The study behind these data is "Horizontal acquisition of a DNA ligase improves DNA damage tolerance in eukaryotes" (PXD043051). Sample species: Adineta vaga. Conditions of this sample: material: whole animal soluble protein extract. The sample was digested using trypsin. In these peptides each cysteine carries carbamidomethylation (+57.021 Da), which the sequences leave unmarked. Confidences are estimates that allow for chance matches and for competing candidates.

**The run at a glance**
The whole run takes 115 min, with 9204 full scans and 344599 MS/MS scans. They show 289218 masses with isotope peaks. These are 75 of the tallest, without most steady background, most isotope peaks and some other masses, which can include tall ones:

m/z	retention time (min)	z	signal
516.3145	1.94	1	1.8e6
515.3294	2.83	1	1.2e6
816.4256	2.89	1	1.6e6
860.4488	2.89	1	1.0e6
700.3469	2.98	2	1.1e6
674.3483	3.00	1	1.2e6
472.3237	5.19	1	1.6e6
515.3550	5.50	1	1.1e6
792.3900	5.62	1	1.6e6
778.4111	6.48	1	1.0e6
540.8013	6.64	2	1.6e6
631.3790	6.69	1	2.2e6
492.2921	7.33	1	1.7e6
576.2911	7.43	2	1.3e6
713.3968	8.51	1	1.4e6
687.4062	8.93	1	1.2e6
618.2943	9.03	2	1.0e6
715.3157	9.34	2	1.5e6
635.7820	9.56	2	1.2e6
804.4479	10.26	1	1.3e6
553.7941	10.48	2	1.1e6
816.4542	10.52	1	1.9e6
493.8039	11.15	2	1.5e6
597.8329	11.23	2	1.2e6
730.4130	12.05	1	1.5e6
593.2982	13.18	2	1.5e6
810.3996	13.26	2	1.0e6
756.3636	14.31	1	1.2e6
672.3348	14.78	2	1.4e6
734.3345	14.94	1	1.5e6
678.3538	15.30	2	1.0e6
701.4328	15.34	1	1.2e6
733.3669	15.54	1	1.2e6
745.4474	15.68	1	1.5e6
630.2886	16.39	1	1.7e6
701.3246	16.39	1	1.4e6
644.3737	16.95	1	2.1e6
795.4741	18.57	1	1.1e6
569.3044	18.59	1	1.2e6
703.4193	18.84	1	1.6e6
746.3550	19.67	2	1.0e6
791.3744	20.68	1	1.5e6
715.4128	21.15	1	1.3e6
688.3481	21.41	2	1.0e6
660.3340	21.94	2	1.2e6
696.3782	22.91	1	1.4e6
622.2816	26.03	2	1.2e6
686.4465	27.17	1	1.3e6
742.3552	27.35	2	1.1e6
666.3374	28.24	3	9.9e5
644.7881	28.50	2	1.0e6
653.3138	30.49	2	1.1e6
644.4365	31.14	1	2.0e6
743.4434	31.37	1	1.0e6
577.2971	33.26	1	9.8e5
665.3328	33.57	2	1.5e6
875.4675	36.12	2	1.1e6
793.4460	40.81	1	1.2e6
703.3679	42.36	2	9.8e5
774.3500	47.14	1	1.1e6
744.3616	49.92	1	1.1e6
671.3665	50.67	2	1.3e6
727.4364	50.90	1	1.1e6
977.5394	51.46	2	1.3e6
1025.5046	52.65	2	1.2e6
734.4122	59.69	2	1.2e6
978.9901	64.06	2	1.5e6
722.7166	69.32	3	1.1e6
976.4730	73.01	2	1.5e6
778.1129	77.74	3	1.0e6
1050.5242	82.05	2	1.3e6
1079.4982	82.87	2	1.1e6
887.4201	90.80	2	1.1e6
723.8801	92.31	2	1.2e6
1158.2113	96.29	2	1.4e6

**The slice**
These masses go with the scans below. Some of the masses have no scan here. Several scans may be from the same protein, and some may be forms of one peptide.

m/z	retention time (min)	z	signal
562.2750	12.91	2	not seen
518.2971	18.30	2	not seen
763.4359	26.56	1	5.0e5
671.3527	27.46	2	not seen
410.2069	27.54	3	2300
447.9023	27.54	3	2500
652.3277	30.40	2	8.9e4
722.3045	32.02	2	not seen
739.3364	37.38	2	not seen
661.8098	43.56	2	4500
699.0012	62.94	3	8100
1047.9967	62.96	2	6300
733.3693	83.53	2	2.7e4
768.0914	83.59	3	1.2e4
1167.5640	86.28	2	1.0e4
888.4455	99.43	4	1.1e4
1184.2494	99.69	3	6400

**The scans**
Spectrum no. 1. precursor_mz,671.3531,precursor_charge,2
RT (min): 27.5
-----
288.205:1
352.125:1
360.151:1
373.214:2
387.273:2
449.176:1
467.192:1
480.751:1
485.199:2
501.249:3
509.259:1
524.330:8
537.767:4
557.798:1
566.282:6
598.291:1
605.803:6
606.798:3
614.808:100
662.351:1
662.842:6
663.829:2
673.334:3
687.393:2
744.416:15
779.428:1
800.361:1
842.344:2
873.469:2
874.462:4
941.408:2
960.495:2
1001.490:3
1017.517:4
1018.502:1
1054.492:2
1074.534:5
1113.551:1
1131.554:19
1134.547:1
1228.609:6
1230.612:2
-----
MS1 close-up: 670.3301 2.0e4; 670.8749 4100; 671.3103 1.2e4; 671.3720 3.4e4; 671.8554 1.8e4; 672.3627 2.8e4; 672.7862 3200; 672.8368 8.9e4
Possible identities:
1. IPGGGSEGYHVLR - 0.99
Source protein: a variant or close relative of PDZ GRASP-type domain-containing protein (JYZ213_LOCUS6552, A0A813UGI6, Adineta steineri)
Fragment annotation:
ion	m/z
y2	288.205
y3	387.273
y8++	480.751
internal PGGGSE	485.199
y9++	509.259
y4	524.330
y10++	537.767
y11++	566.282
b7	598.291
y12-H2O++	605.803
y12++	614.808
prec-H2O++	662.351
prec-NH3++	662.842
y5	687.393
y6	744.416
b9-H2O	800.361
y7	873.469
y8	960.495
y9	1017.517
b11	1054.492
y10	1074.534
y11-H2O	1113.551
y11	1131.554
y12	1228.609

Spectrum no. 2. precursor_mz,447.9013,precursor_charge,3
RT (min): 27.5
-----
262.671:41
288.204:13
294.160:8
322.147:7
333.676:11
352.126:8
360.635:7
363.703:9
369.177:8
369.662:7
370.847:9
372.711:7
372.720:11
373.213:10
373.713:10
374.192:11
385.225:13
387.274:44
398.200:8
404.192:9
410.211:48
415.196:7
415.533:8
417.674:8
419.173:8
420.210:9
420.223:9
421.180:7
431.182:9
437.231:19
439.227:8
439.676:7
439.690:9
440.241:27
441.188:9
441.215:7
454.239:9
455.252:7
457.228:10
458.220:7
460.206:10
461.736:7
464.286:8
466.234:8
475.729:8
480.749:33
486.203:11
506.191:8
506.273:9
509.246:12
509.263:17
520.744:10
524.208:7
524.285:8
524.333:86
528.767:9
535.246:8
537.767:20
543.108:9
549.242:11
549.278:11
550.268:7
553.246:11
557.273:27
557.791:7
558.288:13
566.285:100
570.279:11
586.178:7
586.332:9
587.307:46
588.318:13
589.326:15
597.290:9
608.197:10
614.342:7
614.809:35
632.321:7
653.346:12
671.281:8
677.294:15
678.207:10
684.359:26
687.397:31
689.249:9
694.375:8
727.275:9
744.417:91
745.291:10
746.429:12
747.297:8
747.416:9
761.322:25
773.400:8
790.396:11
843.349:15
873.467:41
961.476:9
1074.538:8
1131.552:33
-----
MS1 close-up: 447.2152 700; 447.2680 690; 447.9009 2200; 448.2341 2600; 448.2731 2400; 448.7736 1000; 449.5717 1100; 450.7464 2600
The same neutral mass as scan 1, at another charge and at about the same time. Shared peaks include scan 1's y7, y8++, y9++, y10, y10++, y11, y11++ and y12++.
Possible identities:
1. IPGGGSEGYHVLR - 0.99
Source protein: a variant or close relative of PDZ GRASP-type domain-containing protein (JYZ213_LOCUS6552, A0A813UGI6, Adineta steineri)
Fragment annotation:
ion	m/z
y4++	262.671
y2	288.204
y6++	372.711
y3	387.274
y12+++	410.211
y7++	437.231
y8++	480.749
y9++	509.263
y4	524.333
y10-H2O++	528.767
y10++	537.767
y11-H2O++	557.273
y11++	566.285
y12++	614.809
y5	687.397
y6	744.417
y7	873.467
y10	1074.538
y11	1131.552

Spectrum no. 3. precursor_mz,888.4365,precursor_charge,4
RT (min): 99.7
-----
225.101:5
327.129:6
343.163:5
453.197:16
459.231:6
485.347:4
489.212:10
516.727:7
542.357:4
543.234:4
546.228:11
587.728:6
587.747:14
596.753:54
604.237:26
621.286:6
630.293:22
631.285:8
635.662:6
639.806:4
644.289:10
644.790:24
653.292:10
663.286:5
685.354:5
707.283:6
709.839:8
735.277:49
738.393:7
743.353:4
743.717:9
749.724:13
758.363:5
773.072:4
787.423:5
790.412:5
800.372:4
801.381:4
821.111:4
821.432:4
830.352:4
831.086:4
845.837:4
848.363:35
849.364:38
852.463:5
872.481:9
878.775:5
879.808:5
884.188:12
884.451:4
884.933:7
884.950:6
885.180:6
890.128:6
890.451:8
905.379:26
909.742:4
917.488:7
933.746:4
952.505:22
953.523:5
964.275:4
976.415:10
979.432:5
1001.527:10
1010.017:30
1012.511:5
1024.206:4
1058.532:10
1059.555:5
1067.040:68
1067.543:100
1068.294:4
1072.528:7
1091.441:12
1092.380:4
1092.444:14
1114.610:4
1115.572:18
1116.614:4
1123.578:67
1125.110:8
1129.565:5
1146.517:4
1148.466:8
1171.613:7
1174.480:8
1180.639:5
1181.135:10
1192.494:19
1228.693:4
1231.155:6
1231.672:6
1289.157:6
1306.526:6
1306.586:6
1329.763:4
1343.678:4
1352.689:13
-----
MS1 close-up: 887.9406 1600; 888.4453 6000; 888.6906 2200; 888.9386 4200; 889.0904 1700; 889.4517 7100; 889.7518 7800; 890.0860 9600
Possible identities:
1. SHTDYMIGADTLLNDAEDLFTLIESNEGKPLK - 0.99
Source protein: PDZ GRASP-type domain-containing protein (JYZ213_LOCUS6552, A0A813UGI6, Adineta steineri)
Fragment annotation:
ion	m/z
b2	225.101
internal LND	343.163
b8++	453.197
y4	485.347
y5	542.357
b10++	546.228
b11-H2O++	587.747
b11++	596.753
b5	604.237
b12-H2O++	644.289
b12++	653.292
a6	707.283
b13++	709.839
b6	735.277
b7-H2O	830.352
b7	848.363
b7 isotope	849.364
y15++	852.463
y8	872.481
prec-NH3++++	884.188
b8	905.379
y17++	952.505
b9	976.415
y9	1001.527
y18++	1010.017
y19-NH3++	1058.532
y19++	1067.040
y19++ isotope	1067.543
b10	1091.441
b10 isotope	1092.444
y10	1114.610
y20++	1123.578
y21-NH3++	1171.613
b11-H2O	1174.480
b11	1192.494
y25-NH3++	1343.678

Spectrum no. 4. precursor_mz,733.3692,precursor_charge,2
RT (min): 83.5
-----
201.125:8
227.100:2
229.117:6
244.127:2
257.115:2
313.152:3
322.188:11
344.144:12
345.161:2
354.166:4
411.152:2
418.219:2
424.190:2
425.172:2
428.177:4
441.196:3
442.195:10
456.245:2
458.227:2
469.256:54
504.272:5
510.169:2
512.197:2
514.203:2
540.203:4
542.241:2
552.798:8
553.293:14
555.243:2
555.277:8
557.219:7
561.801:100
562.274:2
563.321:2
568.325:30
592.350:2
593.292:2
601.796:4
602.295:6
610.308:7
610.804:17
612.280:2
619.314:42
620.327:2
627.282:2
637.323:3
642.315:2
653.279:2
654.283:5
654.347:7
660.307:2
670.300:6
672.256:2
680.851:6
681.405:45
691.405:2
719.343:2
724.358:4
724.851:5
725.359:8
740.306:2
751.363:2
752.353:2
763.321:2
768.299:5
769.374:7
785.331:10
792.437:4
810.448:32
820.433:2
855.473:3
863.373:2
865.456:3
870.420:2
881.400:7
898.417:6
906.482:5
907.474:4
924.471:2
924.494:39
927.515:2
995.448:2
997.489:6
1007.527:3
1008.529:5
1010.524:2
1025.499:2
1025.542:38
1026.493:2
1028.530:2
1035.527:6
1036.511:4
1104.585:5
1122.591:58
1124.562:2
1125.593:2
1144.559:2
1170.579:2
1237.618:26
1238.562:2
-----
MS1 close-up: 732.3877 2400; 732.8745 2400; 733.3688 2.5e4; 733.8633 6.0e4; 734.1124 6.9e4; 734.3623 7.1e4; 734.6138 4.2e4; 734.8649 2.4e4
Possible identities:
1. DIDPTNELVFFR - 0.99
Source protein: Dynein light chain roadblock (EDS130_LOCUS25996, A0A814X1K7, Adineta ricciae)
Fragment annotation:
ion	m/z
a2	201.125
b2	229.117
internal PTN	313.152
y2	322.188
b3	344.144
internal DPTN	428.177
b4	441.196
internal PTNE	442.195
internal NELV	456.245
internal TNEL	458.227
y3	469.256
y8-H2O++	504.272
b5	542.241
y9-H2O++	552.798
y9-NH3++	553.293
internal PTNEL	555.277
y9++	561.801
y4	568.325
y10-H2O++	610.308
y10-NH3++	610.804
y10++	619.314
internal PTNELV	654.347
y5	681.405
prec-H2O++	724.358
prec-NH3++	724.851
b7-NH3	768.299
b7	785.331
y6-H2O	792.437
y6	810.448
a8	870.420
b8-NH3	881.400
b8	898.417
y7-H2O	906.482
y7-NH3	907.474
y7	924.494
b9	997.489
y8-H2O	1007.527
y8-NH3	1008.529
y8	1025.542
y9-H2O	1104.585
y9	1122.591
b10	1144.559
y10	1237.618

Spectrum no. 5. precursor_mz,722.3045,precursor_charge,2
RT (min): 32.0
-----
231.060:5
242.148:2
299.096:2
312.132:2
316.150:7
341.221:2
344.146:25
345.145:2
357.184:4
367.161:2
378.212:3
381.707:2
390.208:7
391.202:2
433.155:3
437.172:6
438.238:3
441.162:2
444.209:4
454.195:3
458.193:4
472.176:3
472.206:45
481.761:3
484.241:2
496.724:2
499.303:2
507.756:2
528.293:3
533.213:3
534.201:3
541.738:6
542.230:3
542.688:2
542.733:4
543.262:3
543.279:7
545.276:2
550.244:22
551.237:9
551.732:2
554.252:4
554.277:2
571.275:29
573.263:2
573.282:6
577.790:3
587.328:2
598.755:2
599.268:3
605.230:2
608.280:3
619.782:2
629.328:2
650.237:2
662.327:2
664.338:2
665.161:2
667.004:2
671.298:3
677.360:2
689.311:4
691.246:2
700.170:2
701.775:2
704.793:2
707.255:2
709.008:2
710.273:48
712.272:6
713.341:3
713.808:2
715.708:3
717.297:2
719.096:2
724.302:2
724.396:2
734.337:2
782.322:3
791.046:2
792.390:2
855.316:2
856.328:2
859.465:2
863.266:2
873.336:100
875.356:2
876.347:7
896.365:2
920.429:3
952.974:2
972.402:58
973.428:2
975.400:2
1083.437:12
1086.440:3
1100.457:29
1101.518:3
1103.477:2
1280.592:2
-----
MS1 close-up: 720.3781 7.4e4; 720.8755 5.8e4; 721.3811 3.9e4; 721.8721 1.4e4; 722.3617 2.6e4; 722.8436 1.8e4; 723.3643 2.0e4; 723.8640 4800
Possible identities:
1. DDIQVYCCNTR - 0.99
Source protein: Eukaryotic translation initiation factor 2A (EDS130_LOCUS14639, A0A814DW13, Adineta ricciae)
Fragment annotation:
ion	m/z
b2	231.060
a3	316.150
internal IQV	341.221
b3	344.146
y3	390.208
y6++	437.172
a4	444.209
b4-H2O	454.195
b4	472.206
y4-NH3	533.213
y8-H2O++	541.738
y8-NH3++	542.230
y8-NH3++ isotope	542.733
a5	543.279
y4	550.244
b5-NH3	554.252
b5	571.275
y9-NH3++	598.755
y5	710.273
b6	734.337
y6-H2O	855.316
y6	873.336
b7-H2O	876.347
y7	972.402
y8-NH3	1083.437
y8	1100.457

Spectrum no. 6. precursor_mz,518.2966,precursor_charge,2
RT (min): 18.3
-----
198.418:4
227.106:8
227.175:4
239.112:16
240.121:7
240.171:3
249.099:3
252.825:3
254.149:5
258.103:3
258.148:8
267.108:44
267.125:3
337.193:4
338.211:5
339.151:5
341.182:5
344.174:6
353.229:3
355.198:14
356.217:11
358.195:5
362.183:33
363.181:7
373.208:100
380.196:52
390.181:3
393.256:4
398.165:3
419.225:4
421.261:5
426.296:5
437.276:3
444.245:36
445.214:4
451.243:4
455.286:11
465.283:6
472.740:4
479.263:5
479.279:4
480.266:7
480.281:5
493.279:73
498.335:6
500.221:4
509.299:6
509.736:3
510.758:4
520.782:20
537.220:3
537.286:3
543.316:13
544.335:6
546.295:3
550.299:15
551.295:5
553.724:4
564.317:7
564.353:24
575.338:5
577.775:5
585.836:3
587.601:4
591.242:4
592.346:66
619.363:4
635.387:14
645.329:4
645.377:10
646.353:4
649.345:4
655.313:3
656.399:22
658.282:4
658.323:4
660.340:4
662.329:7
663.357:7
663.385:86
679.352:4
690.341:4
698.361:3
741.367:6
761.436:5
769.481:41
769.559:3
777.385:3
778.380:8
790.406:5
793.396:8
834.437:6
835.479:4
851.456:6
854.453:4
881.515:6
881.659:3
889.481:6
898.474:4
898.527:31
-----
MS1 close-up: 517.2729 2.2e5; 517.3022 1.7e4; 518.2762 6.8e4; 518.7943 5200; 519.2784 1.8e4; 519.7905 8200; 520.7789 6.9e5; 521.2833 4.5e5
Possible identities: none found

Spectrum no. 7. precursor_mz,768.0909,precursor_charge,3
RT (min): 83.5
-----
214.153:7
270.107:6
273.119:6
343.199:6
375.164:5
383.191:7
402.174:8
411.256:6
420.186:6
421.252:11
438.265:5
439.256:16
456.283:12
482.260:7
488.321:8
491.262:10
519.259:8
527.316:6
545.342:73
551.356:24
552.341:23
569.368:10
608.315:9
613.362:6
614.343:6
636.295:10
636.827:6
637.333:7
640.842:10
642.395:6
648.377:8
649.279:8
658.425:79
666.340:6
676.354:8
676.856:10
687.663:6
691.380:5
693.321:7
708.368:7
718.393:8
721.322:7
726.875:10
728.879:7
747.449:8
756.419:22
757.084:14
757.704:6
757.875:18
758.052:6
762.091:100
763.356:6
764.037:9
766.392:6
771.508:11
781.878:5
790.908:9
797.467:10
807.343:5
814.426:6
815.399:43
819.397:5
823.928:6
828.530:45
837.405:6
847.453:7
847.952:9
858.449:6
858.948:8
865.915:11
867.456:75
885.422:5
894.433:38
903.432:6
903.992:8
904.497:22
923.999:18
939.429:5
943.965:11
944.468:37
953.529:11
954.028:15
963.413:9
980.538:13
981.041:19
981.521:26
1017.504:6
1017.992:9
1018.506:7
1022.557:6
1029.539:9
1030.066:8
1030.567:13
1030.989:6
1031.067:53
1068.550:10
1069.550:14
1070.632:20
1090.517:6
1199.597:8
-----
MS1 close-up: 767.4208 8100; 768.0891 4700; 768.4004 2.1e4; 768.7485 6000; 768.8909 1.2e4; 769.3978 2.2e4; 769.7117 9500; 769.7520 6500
Possible identities:
1. QLTLIPHENWGGQGLLGLSIR - 0.99
Source protein: PDZ GRASP-type domain-containing protein (JYZ213_LOCUS6552, A0A813UGI6, Adineta steineri)
Fragment annotation:
ion	m/z
a2	214.153
b3	343.199
b4-H2O	438.265
b4-NH3	439.256
b4	456.283
y4	488.321
y5	545.342
b5-H2O	551.356
b5-NH3	552.341
b5	569.368
b10-NH3++	608.315
b11-NH3++	636.827
b11-NH3++ isotope	637.333
y6	658.425
b13-H2O++	728.879
b14-NH3++	757.875
prec-H2O+++	762.091
b14++	766.392
y7	771.508
b15-NH3++	814.426
y8	828.530
y16-H2O++	858.449
y16-NH3++	858.948
y16++	867.456
y17++	923.999
y18++	980.538
y18++ isotope	981.041
y19-NH3++	1022.557
b9-NH3	1029.539
y19++	1031.067
y11	1070.632

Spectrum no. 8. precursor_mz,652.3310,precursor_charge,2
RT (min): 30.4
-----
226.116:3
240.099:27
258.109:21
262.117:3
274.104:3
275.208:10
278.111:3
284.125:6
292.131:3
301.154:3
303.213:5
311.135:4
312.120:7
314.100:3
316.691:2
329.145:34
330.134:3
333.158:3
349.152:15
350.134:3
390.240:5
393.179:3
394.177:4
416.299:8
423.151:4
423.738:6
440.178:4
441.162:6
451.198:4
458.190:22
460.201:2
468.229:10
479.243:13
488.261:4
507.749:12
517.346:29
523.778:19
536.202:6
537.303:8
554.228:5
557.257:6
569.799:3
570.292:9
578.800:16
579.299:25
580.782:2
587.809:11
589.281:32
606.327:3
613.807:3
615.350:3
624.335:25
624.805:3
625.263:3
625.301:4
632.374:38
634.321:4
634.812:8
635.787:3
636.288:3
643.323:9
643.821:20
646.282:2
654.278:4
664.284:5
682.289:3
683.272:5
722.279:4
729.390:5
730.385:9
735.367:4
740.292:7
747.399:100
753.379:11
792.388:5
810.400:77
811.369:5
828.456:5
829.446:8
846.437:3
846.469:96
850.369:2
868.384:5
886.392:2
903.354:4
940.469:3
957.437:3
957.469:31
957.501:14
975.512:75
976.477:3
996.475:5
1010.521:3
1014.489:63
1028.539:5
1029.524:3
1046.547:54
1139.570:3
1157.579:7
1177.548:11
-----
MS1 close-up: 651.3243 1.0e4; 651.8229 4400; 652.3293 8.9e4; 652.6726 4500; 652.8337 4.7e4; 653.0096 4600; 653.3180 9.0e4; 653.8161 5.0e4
Possible identities:
1. (+42.01)-SQAEVDDTLKR - 0.99
Source protein: Dynein light chain roadblock (EDS130_LOCUS25996, A0A814X1K7, Adineta ricciae)
Fragment annotation:
ion	m/z
b2-H2O	240.099
b2	258.109
a3	301.154
y2	303.213
b3-H2O	311.135
b3-NH3	312.120
y5++	316.691
b3	329.145
y3	416.299
y7++	423.738
b4-H2O	440.178
b4-NH3	441.162
b4	458.190
y8++	488.261
y4	517.346
y9++	523.778
b5	557.257
y10-H2O++	578.800
y10-NH3++	579.299
y10++	587.809
y5-NH3	615.350
y5	632.374
prec-H2O++	643.323
prec-NH3++	643.821
b6-H2O	654.278
y6-H2O	729.390
y6	747.399
y7-H2O	828.456
y7-NH3	829.446
y7	846.469
y8-H2O	957.501
y8	975.512
y9-H2O	1028.539
y9-NH3	1029.524
y9	1046.547
y10-NH3	1157.579

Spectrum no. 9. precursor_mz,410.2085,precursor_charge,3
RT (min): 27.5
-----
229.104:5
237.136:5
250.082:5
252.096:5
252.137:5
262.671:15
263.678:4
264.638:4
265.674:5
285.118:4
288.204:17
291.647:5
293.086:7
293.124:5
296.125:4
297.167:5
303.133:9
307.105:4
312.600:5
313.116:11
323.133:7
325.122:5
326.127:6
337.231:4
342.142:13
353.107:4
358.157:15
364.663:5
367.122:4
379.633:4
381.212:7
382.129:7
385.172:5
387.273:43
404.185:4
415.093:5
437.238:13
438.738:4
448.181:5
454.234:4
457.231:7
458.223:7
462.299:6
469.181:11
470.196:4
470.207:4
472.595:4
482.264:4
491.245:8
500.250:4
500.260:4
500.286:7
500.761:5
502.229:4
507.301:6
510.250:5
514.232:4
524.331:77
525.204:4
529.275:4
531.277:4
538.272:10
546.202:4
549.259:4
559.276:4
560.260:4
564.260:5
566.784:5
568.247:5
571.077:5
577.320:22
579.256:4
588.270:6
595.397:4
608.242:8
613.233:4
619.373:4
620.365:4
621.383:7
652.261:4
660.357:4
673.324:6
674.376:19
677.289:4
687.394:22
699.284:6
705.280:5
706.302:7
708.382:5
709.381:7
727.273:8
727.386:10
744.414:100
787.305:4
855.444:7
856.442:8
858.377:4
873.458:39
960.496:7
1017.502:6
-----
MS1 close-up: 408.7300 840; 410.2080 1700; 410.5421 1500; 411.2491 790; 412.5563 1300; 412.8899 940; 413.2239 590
Relative to scan 2, this peptide measures about 113.08 Da lighter. The two peak together, so the shorter may have broken off the longer in the ion source. Recurring here: that scan's y2, y3, y4, y4++, y5, y6, y7 and y7++.
Possible identities:
1. PGGGSEGYHVLR - 0.99
Source protein: a variant or close relative of PDZ GRASP-type domain-containing protein (JYZ213_LOCUS6552, A0A813UGI6, Adineta steineri)
Fragment annotation:
ion	m/z
internal HV	237.136
y4++	262.671
y2	288.204
y3	387.273
y7++	437.238
y9-H2O++	500.250
y4-NH3	507.301
y4	524.331
a8	677.289
y5	687.394
b8	705.280
y6-NH3	727.386
y6	744.414
y7-H2O	855.444
y7-NH3	856.442
y7	873.458
y8	960.496
y9	1017.502

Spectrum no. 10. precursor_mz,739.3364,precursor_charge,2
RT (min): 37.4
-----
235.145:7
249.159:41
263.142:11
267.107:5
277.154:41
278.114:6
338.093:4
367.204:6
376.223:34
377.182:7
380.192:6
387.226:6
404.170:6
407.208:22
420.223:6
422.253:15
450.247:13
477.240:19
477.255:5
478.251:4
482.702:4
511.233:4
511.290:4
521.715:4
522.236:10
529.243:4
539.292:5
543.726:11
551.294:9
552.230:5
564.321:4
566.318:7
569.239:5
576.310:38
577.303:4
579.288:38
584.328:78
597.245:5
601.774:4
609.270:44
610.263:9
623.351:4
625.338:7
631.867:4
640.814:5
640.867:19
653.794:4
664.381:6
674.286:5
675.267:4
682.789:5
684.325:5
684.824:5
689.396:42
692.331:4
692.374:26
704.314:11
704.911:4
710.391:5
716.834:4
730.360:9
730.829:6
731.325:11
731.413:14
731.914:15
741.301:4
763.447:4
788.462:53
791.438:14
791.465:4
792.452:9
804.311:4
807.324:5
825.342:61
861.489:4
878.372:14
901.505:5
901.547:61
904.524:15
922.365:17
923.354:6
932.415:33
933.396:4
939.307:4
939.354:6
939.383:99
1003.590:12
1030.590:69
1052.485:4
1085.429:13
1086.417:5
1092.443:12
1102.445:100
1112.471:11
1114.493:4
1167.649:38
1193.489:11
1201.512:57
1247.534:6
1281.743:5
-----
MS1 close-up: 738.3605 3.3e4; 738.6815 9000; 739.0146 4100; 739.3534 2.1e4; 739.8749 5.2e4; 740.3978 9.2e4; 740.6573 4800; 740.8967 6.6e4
Possible identities:
1. LYVYNSESDMTR - 0.99
Source protein: PDZ GRASP-type domain-containing protein (JYZ213_LOCUS6552, A0A813UGI6, Adineta steineri)
Fragment annotation:
ion	m/z
a2	249.159
b2	277.154
b3	376.223
internal VYN	377.182
y7-H2O++	404.170
y3	407.208
a4	511.290
y4	522.236
b4	539.292
y5	609.270
y11-NH3++	674.286
y11++	682.789
prec-NH3++	730.829
prec-NH3++ isotope	731.325
y7-H2O	807.324
y7	825.342
y8-NH3	922.365
y8	939.383
y9-NH3	1085.429
y9	1102.445
y10	1201.512

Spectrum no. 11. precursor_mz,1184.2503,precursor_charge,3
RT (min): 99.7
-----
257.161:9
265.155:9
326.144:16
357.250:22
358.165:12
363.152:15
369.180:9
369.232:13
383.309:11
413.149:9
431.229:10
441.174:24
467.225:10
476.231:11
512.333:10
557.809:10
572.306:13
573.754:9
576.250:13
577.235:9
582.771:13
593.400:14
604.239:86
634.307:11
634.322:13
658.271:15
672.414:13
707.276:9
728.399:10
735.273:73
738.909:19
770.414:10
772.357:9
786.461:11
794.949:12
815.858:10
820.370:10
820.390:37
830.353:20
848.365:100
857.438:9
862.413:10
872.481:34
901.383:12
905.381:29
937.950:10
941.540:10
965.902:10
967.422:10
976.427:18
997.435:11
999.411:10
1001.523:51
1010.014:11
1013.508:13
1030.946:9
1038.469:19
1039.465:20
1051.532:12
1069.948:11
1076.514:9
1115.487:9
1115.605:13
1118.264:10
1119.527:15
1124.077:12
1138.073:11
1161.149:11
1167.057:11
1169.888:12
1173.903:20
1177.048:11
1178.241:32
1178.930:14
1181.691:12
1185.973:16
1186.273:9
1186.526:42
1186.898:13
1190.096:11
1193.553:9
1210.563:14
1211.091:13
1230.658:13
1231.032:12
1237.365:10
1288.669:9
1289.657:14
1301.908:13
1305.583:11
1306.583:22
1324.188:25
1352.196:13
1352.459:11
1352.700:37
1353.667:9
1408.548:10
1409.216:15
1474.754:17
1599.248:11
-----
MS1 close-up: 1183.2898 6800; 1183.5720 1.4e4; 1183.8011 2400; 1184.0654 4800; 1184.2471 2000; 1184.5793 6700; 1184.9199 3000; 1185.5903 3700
Same neutral mass as scan 3, in a different charge state and at about the same time. Recurring here: that scan's b5, b6, b7, b8, b9, y8, y9 and y18++.
Possible identities:
1. SHTDYMIGADTLLNDAEDLFTLIESNEGKPLK - 0.99
Source protein: PDZ GRASP-type domain-containing protein (JYZ213_LOCUS6552, A0A813UGI6, Adineta steineri)
Fragment annotation:
ion	m/z
b3	326.144
y3	357.250
b4	441.174
y10++	557.809
b5	604.239
b6	735.273
y14++	794.949
b15-NH3++	815.858
a7	820.370
b7-H2O	830.353
b7	848.365
y8	872.481
b8	905.381
b9	976.427
y9	1001.523
y18++	1010.014
b19++	1038.469
prec-H2O+++	1178.241
b22-NH3++	1210.563
y22++	1230.658
b12	1305.583
y25++	1352.196
y25++ isotope	1352.700

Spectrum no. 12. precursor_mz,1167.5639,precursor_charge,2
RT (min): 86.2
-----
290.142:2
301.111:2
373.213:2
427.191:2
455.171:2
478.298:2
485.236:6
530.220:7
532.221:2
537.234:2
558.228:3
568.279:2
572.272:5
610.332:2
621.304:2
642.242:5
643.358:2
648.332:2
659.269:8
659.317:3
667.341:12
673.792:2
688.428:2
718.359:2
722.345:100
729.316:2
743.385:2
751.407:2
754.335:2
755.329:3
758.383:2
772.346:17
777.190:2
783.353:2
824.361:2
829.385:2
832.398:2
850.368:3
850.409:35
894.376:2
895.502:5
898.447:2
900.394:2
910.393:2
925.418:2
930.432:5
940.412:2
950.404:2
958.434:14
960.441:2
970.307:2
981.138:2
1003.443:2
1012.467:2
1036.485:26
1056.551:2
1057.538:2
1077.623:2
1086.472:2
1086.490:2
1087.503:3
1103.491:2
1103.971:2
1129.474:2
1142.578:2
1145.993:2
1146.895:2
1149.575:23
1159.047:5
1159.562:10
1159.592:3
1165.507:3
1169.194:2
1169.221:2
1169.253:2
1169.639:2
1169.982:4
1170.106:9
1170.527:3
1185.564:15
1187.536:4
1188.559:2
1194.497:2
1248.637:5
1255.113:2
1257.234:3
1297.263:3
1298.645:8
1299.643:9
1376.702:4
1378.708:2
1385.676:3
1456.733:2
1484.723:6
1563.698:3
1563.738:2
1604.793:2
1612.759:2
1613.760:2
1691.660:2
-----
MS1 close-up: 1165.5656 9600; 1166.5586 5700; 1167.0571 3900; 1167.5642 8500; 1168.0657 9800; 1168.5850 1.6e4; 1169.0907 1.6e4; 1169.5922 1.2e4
Possible identities:
1. TGENQELWQVLWQPGSYE(+14.02)R - 0.80
2. TGENQELWQVLWQPGSYER(+14.02) - 0.05
The peaks do not settle the modification site.
Source protein: Eukaryotic translation initiation factor 2A (EDS130_LOCUS14639, A0A814DW13, Adineta ricciae)
Fragment annotation for the leading candidate:
ion	m/z
internal NQEL	485.236
b5	530.220
y4	568.279
b6-NH3	642.242
b6	659.269
y6	722.345
b7-H2O	754.335
b7-NH3	755.329
b7	772.346
y7-H2O	832.398
y7	850.409
a8	930.432
b8-H2O	940.412
b8	958.434
y8	1036.485
b9	1086.490
b9 isotope	1087.503
y9	1149.575
prec-NH3++	1159.047
b10	1185.564
y10	1248.637
b11	1298.645
b11 isotope	1299.643
y11	1376.702
a12	1456.733
b12	1484.723
b13	1612.759
b13 isotope	1613.760

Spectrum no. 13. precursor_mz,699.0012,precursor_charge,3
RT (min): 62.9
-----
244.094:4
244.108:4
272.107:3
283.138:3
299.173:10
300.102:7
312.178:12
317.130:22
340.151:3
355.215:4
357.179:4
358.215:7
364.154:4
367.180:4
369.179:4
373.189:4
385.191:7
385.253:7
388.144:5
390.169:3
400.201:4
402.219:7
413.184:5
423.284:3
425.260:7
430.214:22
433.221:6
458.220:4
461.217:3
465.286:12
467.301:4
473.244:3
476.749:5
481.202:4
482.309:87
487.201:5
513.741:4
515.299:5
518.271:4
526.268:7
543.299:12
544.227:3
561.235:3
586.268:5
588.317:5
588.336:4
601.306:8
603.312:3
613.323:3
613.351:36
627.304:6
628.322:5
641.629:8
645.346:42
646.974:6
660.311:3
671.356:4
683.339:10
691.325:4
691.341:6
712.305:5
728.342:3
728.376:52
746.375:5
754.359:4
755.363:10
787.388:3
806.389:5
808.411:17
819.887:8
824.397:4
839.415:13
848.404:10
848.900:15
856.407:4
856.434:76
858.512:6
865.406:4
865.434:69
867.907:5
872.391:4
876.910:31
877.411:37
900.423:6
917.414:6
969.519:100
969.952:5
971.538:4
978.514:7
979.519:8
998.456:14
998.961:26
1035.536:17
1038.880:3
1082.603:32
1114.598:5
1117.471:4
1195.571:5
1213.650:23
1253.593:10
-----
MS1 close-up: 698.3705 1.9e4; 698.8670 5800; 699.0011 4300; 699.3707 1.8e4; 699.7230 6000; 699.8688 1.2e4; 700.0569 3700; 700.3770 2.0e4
Possible identities:
1. VGWGGEGSLGCGIGYGYLHR - 0.99
Source protein: PDZ GRASP-type domain-containing protein (JYZ213_LOCUS6552, A0A813UGI6, Adineta steineri)
Fragment annotation:
ion	m/z
internal GGE	244.094
y2	312.178
b4	400.201
y3	425.260
y7++	433.221
y9++	518.271
b6	586.268
y4	588.317
y5-NH3	628.322
y5	645.346
y12++	683.339
b8-H2O	712.305
y14++	755.363
y6	808.411
y15++	819.887
y16++	848.404
y16++ isotope	848.900
y7	865.434
y17-H2O++	867.907
y17++	876.910
y17++ isotope	877.411
b10	900.423
y18++	969.952
y8	978.514
y8 isotope	979.519
y19++	998.456
y19++ isotope	998.961
y9	1035.536
b12	1117.471
y10	1195.571

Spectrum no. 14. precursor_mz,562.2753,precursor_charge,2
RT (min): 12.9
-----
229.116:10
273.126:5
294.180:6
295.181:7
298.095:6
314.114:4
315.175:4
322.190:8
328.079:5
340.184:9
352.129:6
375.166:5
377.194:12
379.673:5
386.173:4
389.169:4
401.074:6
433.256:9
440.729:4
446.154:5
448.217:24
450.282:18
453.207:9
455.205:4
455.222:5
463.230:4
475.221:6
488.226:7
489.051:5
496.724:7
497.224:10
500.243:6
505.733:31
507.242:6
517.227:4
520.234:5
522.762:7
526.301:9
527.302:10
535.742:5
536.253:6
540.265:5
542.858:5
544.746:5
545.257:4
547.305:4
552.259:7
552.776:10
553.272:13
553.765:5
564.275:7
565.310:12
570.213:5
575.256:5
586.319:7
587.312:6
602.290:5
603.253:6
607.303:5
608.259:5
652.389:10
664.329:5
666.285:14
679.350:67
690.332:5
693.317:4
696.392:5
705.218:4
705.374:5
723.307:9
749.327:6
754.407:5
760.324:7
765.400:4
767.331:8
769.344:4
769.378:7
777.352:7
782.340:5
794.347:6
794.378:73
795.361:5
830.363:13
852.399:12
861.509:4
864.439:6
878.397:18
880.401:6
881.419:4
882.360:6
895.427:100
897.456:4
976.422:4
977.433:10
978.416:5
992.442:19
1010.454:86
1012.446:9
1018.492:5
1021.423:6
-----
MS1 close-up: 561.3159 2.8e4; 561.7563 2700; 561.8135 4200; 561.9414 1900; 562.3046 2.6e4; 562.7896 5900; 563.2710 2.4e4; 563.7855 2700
Possible identities:
1. LDTDNDRFK - 0.99
Source protein: PDZ GRASP-type domain-containing protein (JYZ213_LOCUS6552, A0A813UGI6, Adineta steineri)
Fragment annotation:
ion	m/z
b2	229.116
y2	294.180
y3-NH3	433.256
internal DTDN	446.154
y7++	448.217
y3	450.282
y8-H2O++	496.724
y8++	505.733
y4-H2O	547.305
prec-H2O++	553.272
prec-NH3++	553.765
y4	565.310
y5	679.350
y6-NH3	777.352
y6	794.378
b7	830.363
y7-NH3	878.397
y7	895.427
b8	977.433
y8-H2O	992.442
y8	1010.454

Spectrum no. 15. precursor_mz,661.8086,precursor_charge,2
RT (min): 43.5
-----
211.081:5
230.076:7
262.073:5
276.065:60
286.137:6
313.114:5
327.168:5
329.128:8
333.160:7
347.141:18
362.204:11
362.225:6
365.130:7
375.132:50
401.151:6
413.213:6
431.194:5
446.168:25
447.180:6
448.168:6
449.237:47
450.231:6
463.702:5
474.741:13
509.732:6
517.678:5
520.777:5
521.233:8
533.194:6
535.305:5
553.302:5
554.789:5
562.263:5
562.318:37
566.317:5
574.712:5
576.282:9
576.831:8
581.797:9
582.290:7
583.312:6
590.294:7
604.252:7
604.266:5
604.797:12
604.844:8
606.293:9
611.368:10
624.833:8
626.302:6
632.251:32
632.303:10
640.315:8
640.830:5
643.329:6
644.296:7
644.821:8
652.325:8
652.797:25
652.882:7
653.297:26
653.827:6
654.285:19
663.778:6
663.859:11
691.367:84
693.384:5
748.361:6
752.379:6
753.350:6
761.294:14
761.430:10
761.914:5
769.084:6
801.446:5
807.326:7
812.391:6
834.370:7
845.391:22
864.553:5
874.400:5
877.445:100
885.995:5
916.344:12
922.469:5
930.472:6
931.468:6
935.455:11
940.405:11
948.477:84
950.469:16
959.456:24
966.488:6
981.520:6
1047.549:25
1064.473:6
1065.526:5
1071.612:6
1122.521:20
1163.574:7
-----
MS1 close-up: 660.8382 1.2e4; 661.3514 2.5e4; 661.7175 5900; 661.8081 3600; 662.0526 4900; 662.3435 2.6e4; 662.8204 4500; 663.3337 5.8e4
Possible identities:
1. CDVAWELSSGAK - 0.99
Source protein: Eukaryotic translation initiation factor 2A (EDS130_LOCUS14639, A0A814DW13, Adineta ricciae)
Fragment annotation:
ion	m/z
b2	276.065
a3	347.141
y4	362.204
b3	375.132
b4	446.168
y5	449.237
y9++	474.741
y6	562.318
y11++	581.797
a5	604.252
b5	632.251
prec-H2O++	652.797
prec-NH3++	653.297
y7	691.367
b6	761.294
y8	877.445
y9-H2O	930.472
y9-NH3	931.468
y9	948.477
y10	1047.549

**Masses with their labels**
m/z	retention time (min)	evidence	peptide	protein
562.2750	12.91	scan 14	LDTDNDRFK	PDZ GRASP-type domain-containing protein (A0A813UGI6)
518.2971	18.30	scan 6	unknown	-
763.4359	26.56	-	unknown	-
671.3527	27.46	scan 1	IPGGGSEGYHVLR	a variant or close relative of PDZ GRASP-type domain-containing protein (A0A813UGI6)
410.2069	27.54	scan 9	PGGGSEGYHVLR	a variant or close relative of PDZ GRASP-type domain-containing protein (A0A813UGI6)
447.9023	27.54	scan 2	IPGGGSEGYHVLR	a variant or close relative of PDZ GRASP-type domain-containing protein (A0A813UGI6)
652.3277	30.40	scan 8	(+42.01)-SQAEVDDTLKR	Dynein light chain roadblock (A0A814X1K7)
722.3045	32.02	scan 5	DDIQVYCCNTR	Eukaryotic translation initiation factor 2A (A0A814DW13)
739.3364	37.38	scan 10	LYVYNSESDMTR	PDZ GRASP-type domain-containing protein (A0A813UGI6)
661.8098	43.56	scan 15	CDVAWELSSGAK	Eukaryotic translation initiation factor 2A (A0A814DW13)
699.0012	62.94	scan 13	VGWGGEGSLGCGIGYGYLHR	PDZ GRASP-type domain-containing protein (A0A813UGI6)
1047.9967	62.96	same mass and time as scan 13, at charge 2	VGWGGEGSLGCGIGYGYLHR	PDZ GRASP-type domain-containing protein (A0A813UGI6)
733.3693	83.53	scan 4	DIDPTNELVFFR	Dynein light chain roadblock (A0A814X1K7)
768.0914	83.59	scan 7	QLTLIPHENWGGQGLLGLSIR	PDZ GRASP-type domain-containing protein (A0A813UGI6)
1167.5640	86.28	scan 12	TGENQELWQVLWQPGSYE(+14.02)R (site uncertain)	Eukaryotic translation initiation factor 2A (A0A814DW13)
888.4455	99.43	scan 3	SHTDYMIGADTLLNDAEDLFTLIESNEGKPLK	PDZ GRASP-type domain-containing protein (A0A813UGI6)
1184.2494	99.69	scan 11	SHTDYMIGADTLLNDAEDLFTLIESNEGKPLK	PDZ GRASP-type domain-containing protein (A0A813UGI6)

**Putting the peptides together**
- Scans 1, 2, 3, 7, 9, 10, 11, 13 and 14: 7 peptides of PDZ GRASP-type domain-containing protein (JYZ213_LOCUS6552, A0A813UGI6, Adineta steineri) or of its close relatives.
- Scans 4 and 8: 2 peptides of Dynein light chain roadblock (EDS130_LOCUS25996, A0A814X1K7, Adineta ricciae). These scans cover residues 2-12 and 61-72 of its 99 residues.
- Scans 5, 12 and 15: 3 peptides of Eukaryotic translation initiation factor 2A (EDS130_LOCUS14639, A0A814DW13, Adineta ricciae). These scans cover residues 63-73, 306-317 and 402-420 of its 540 residues.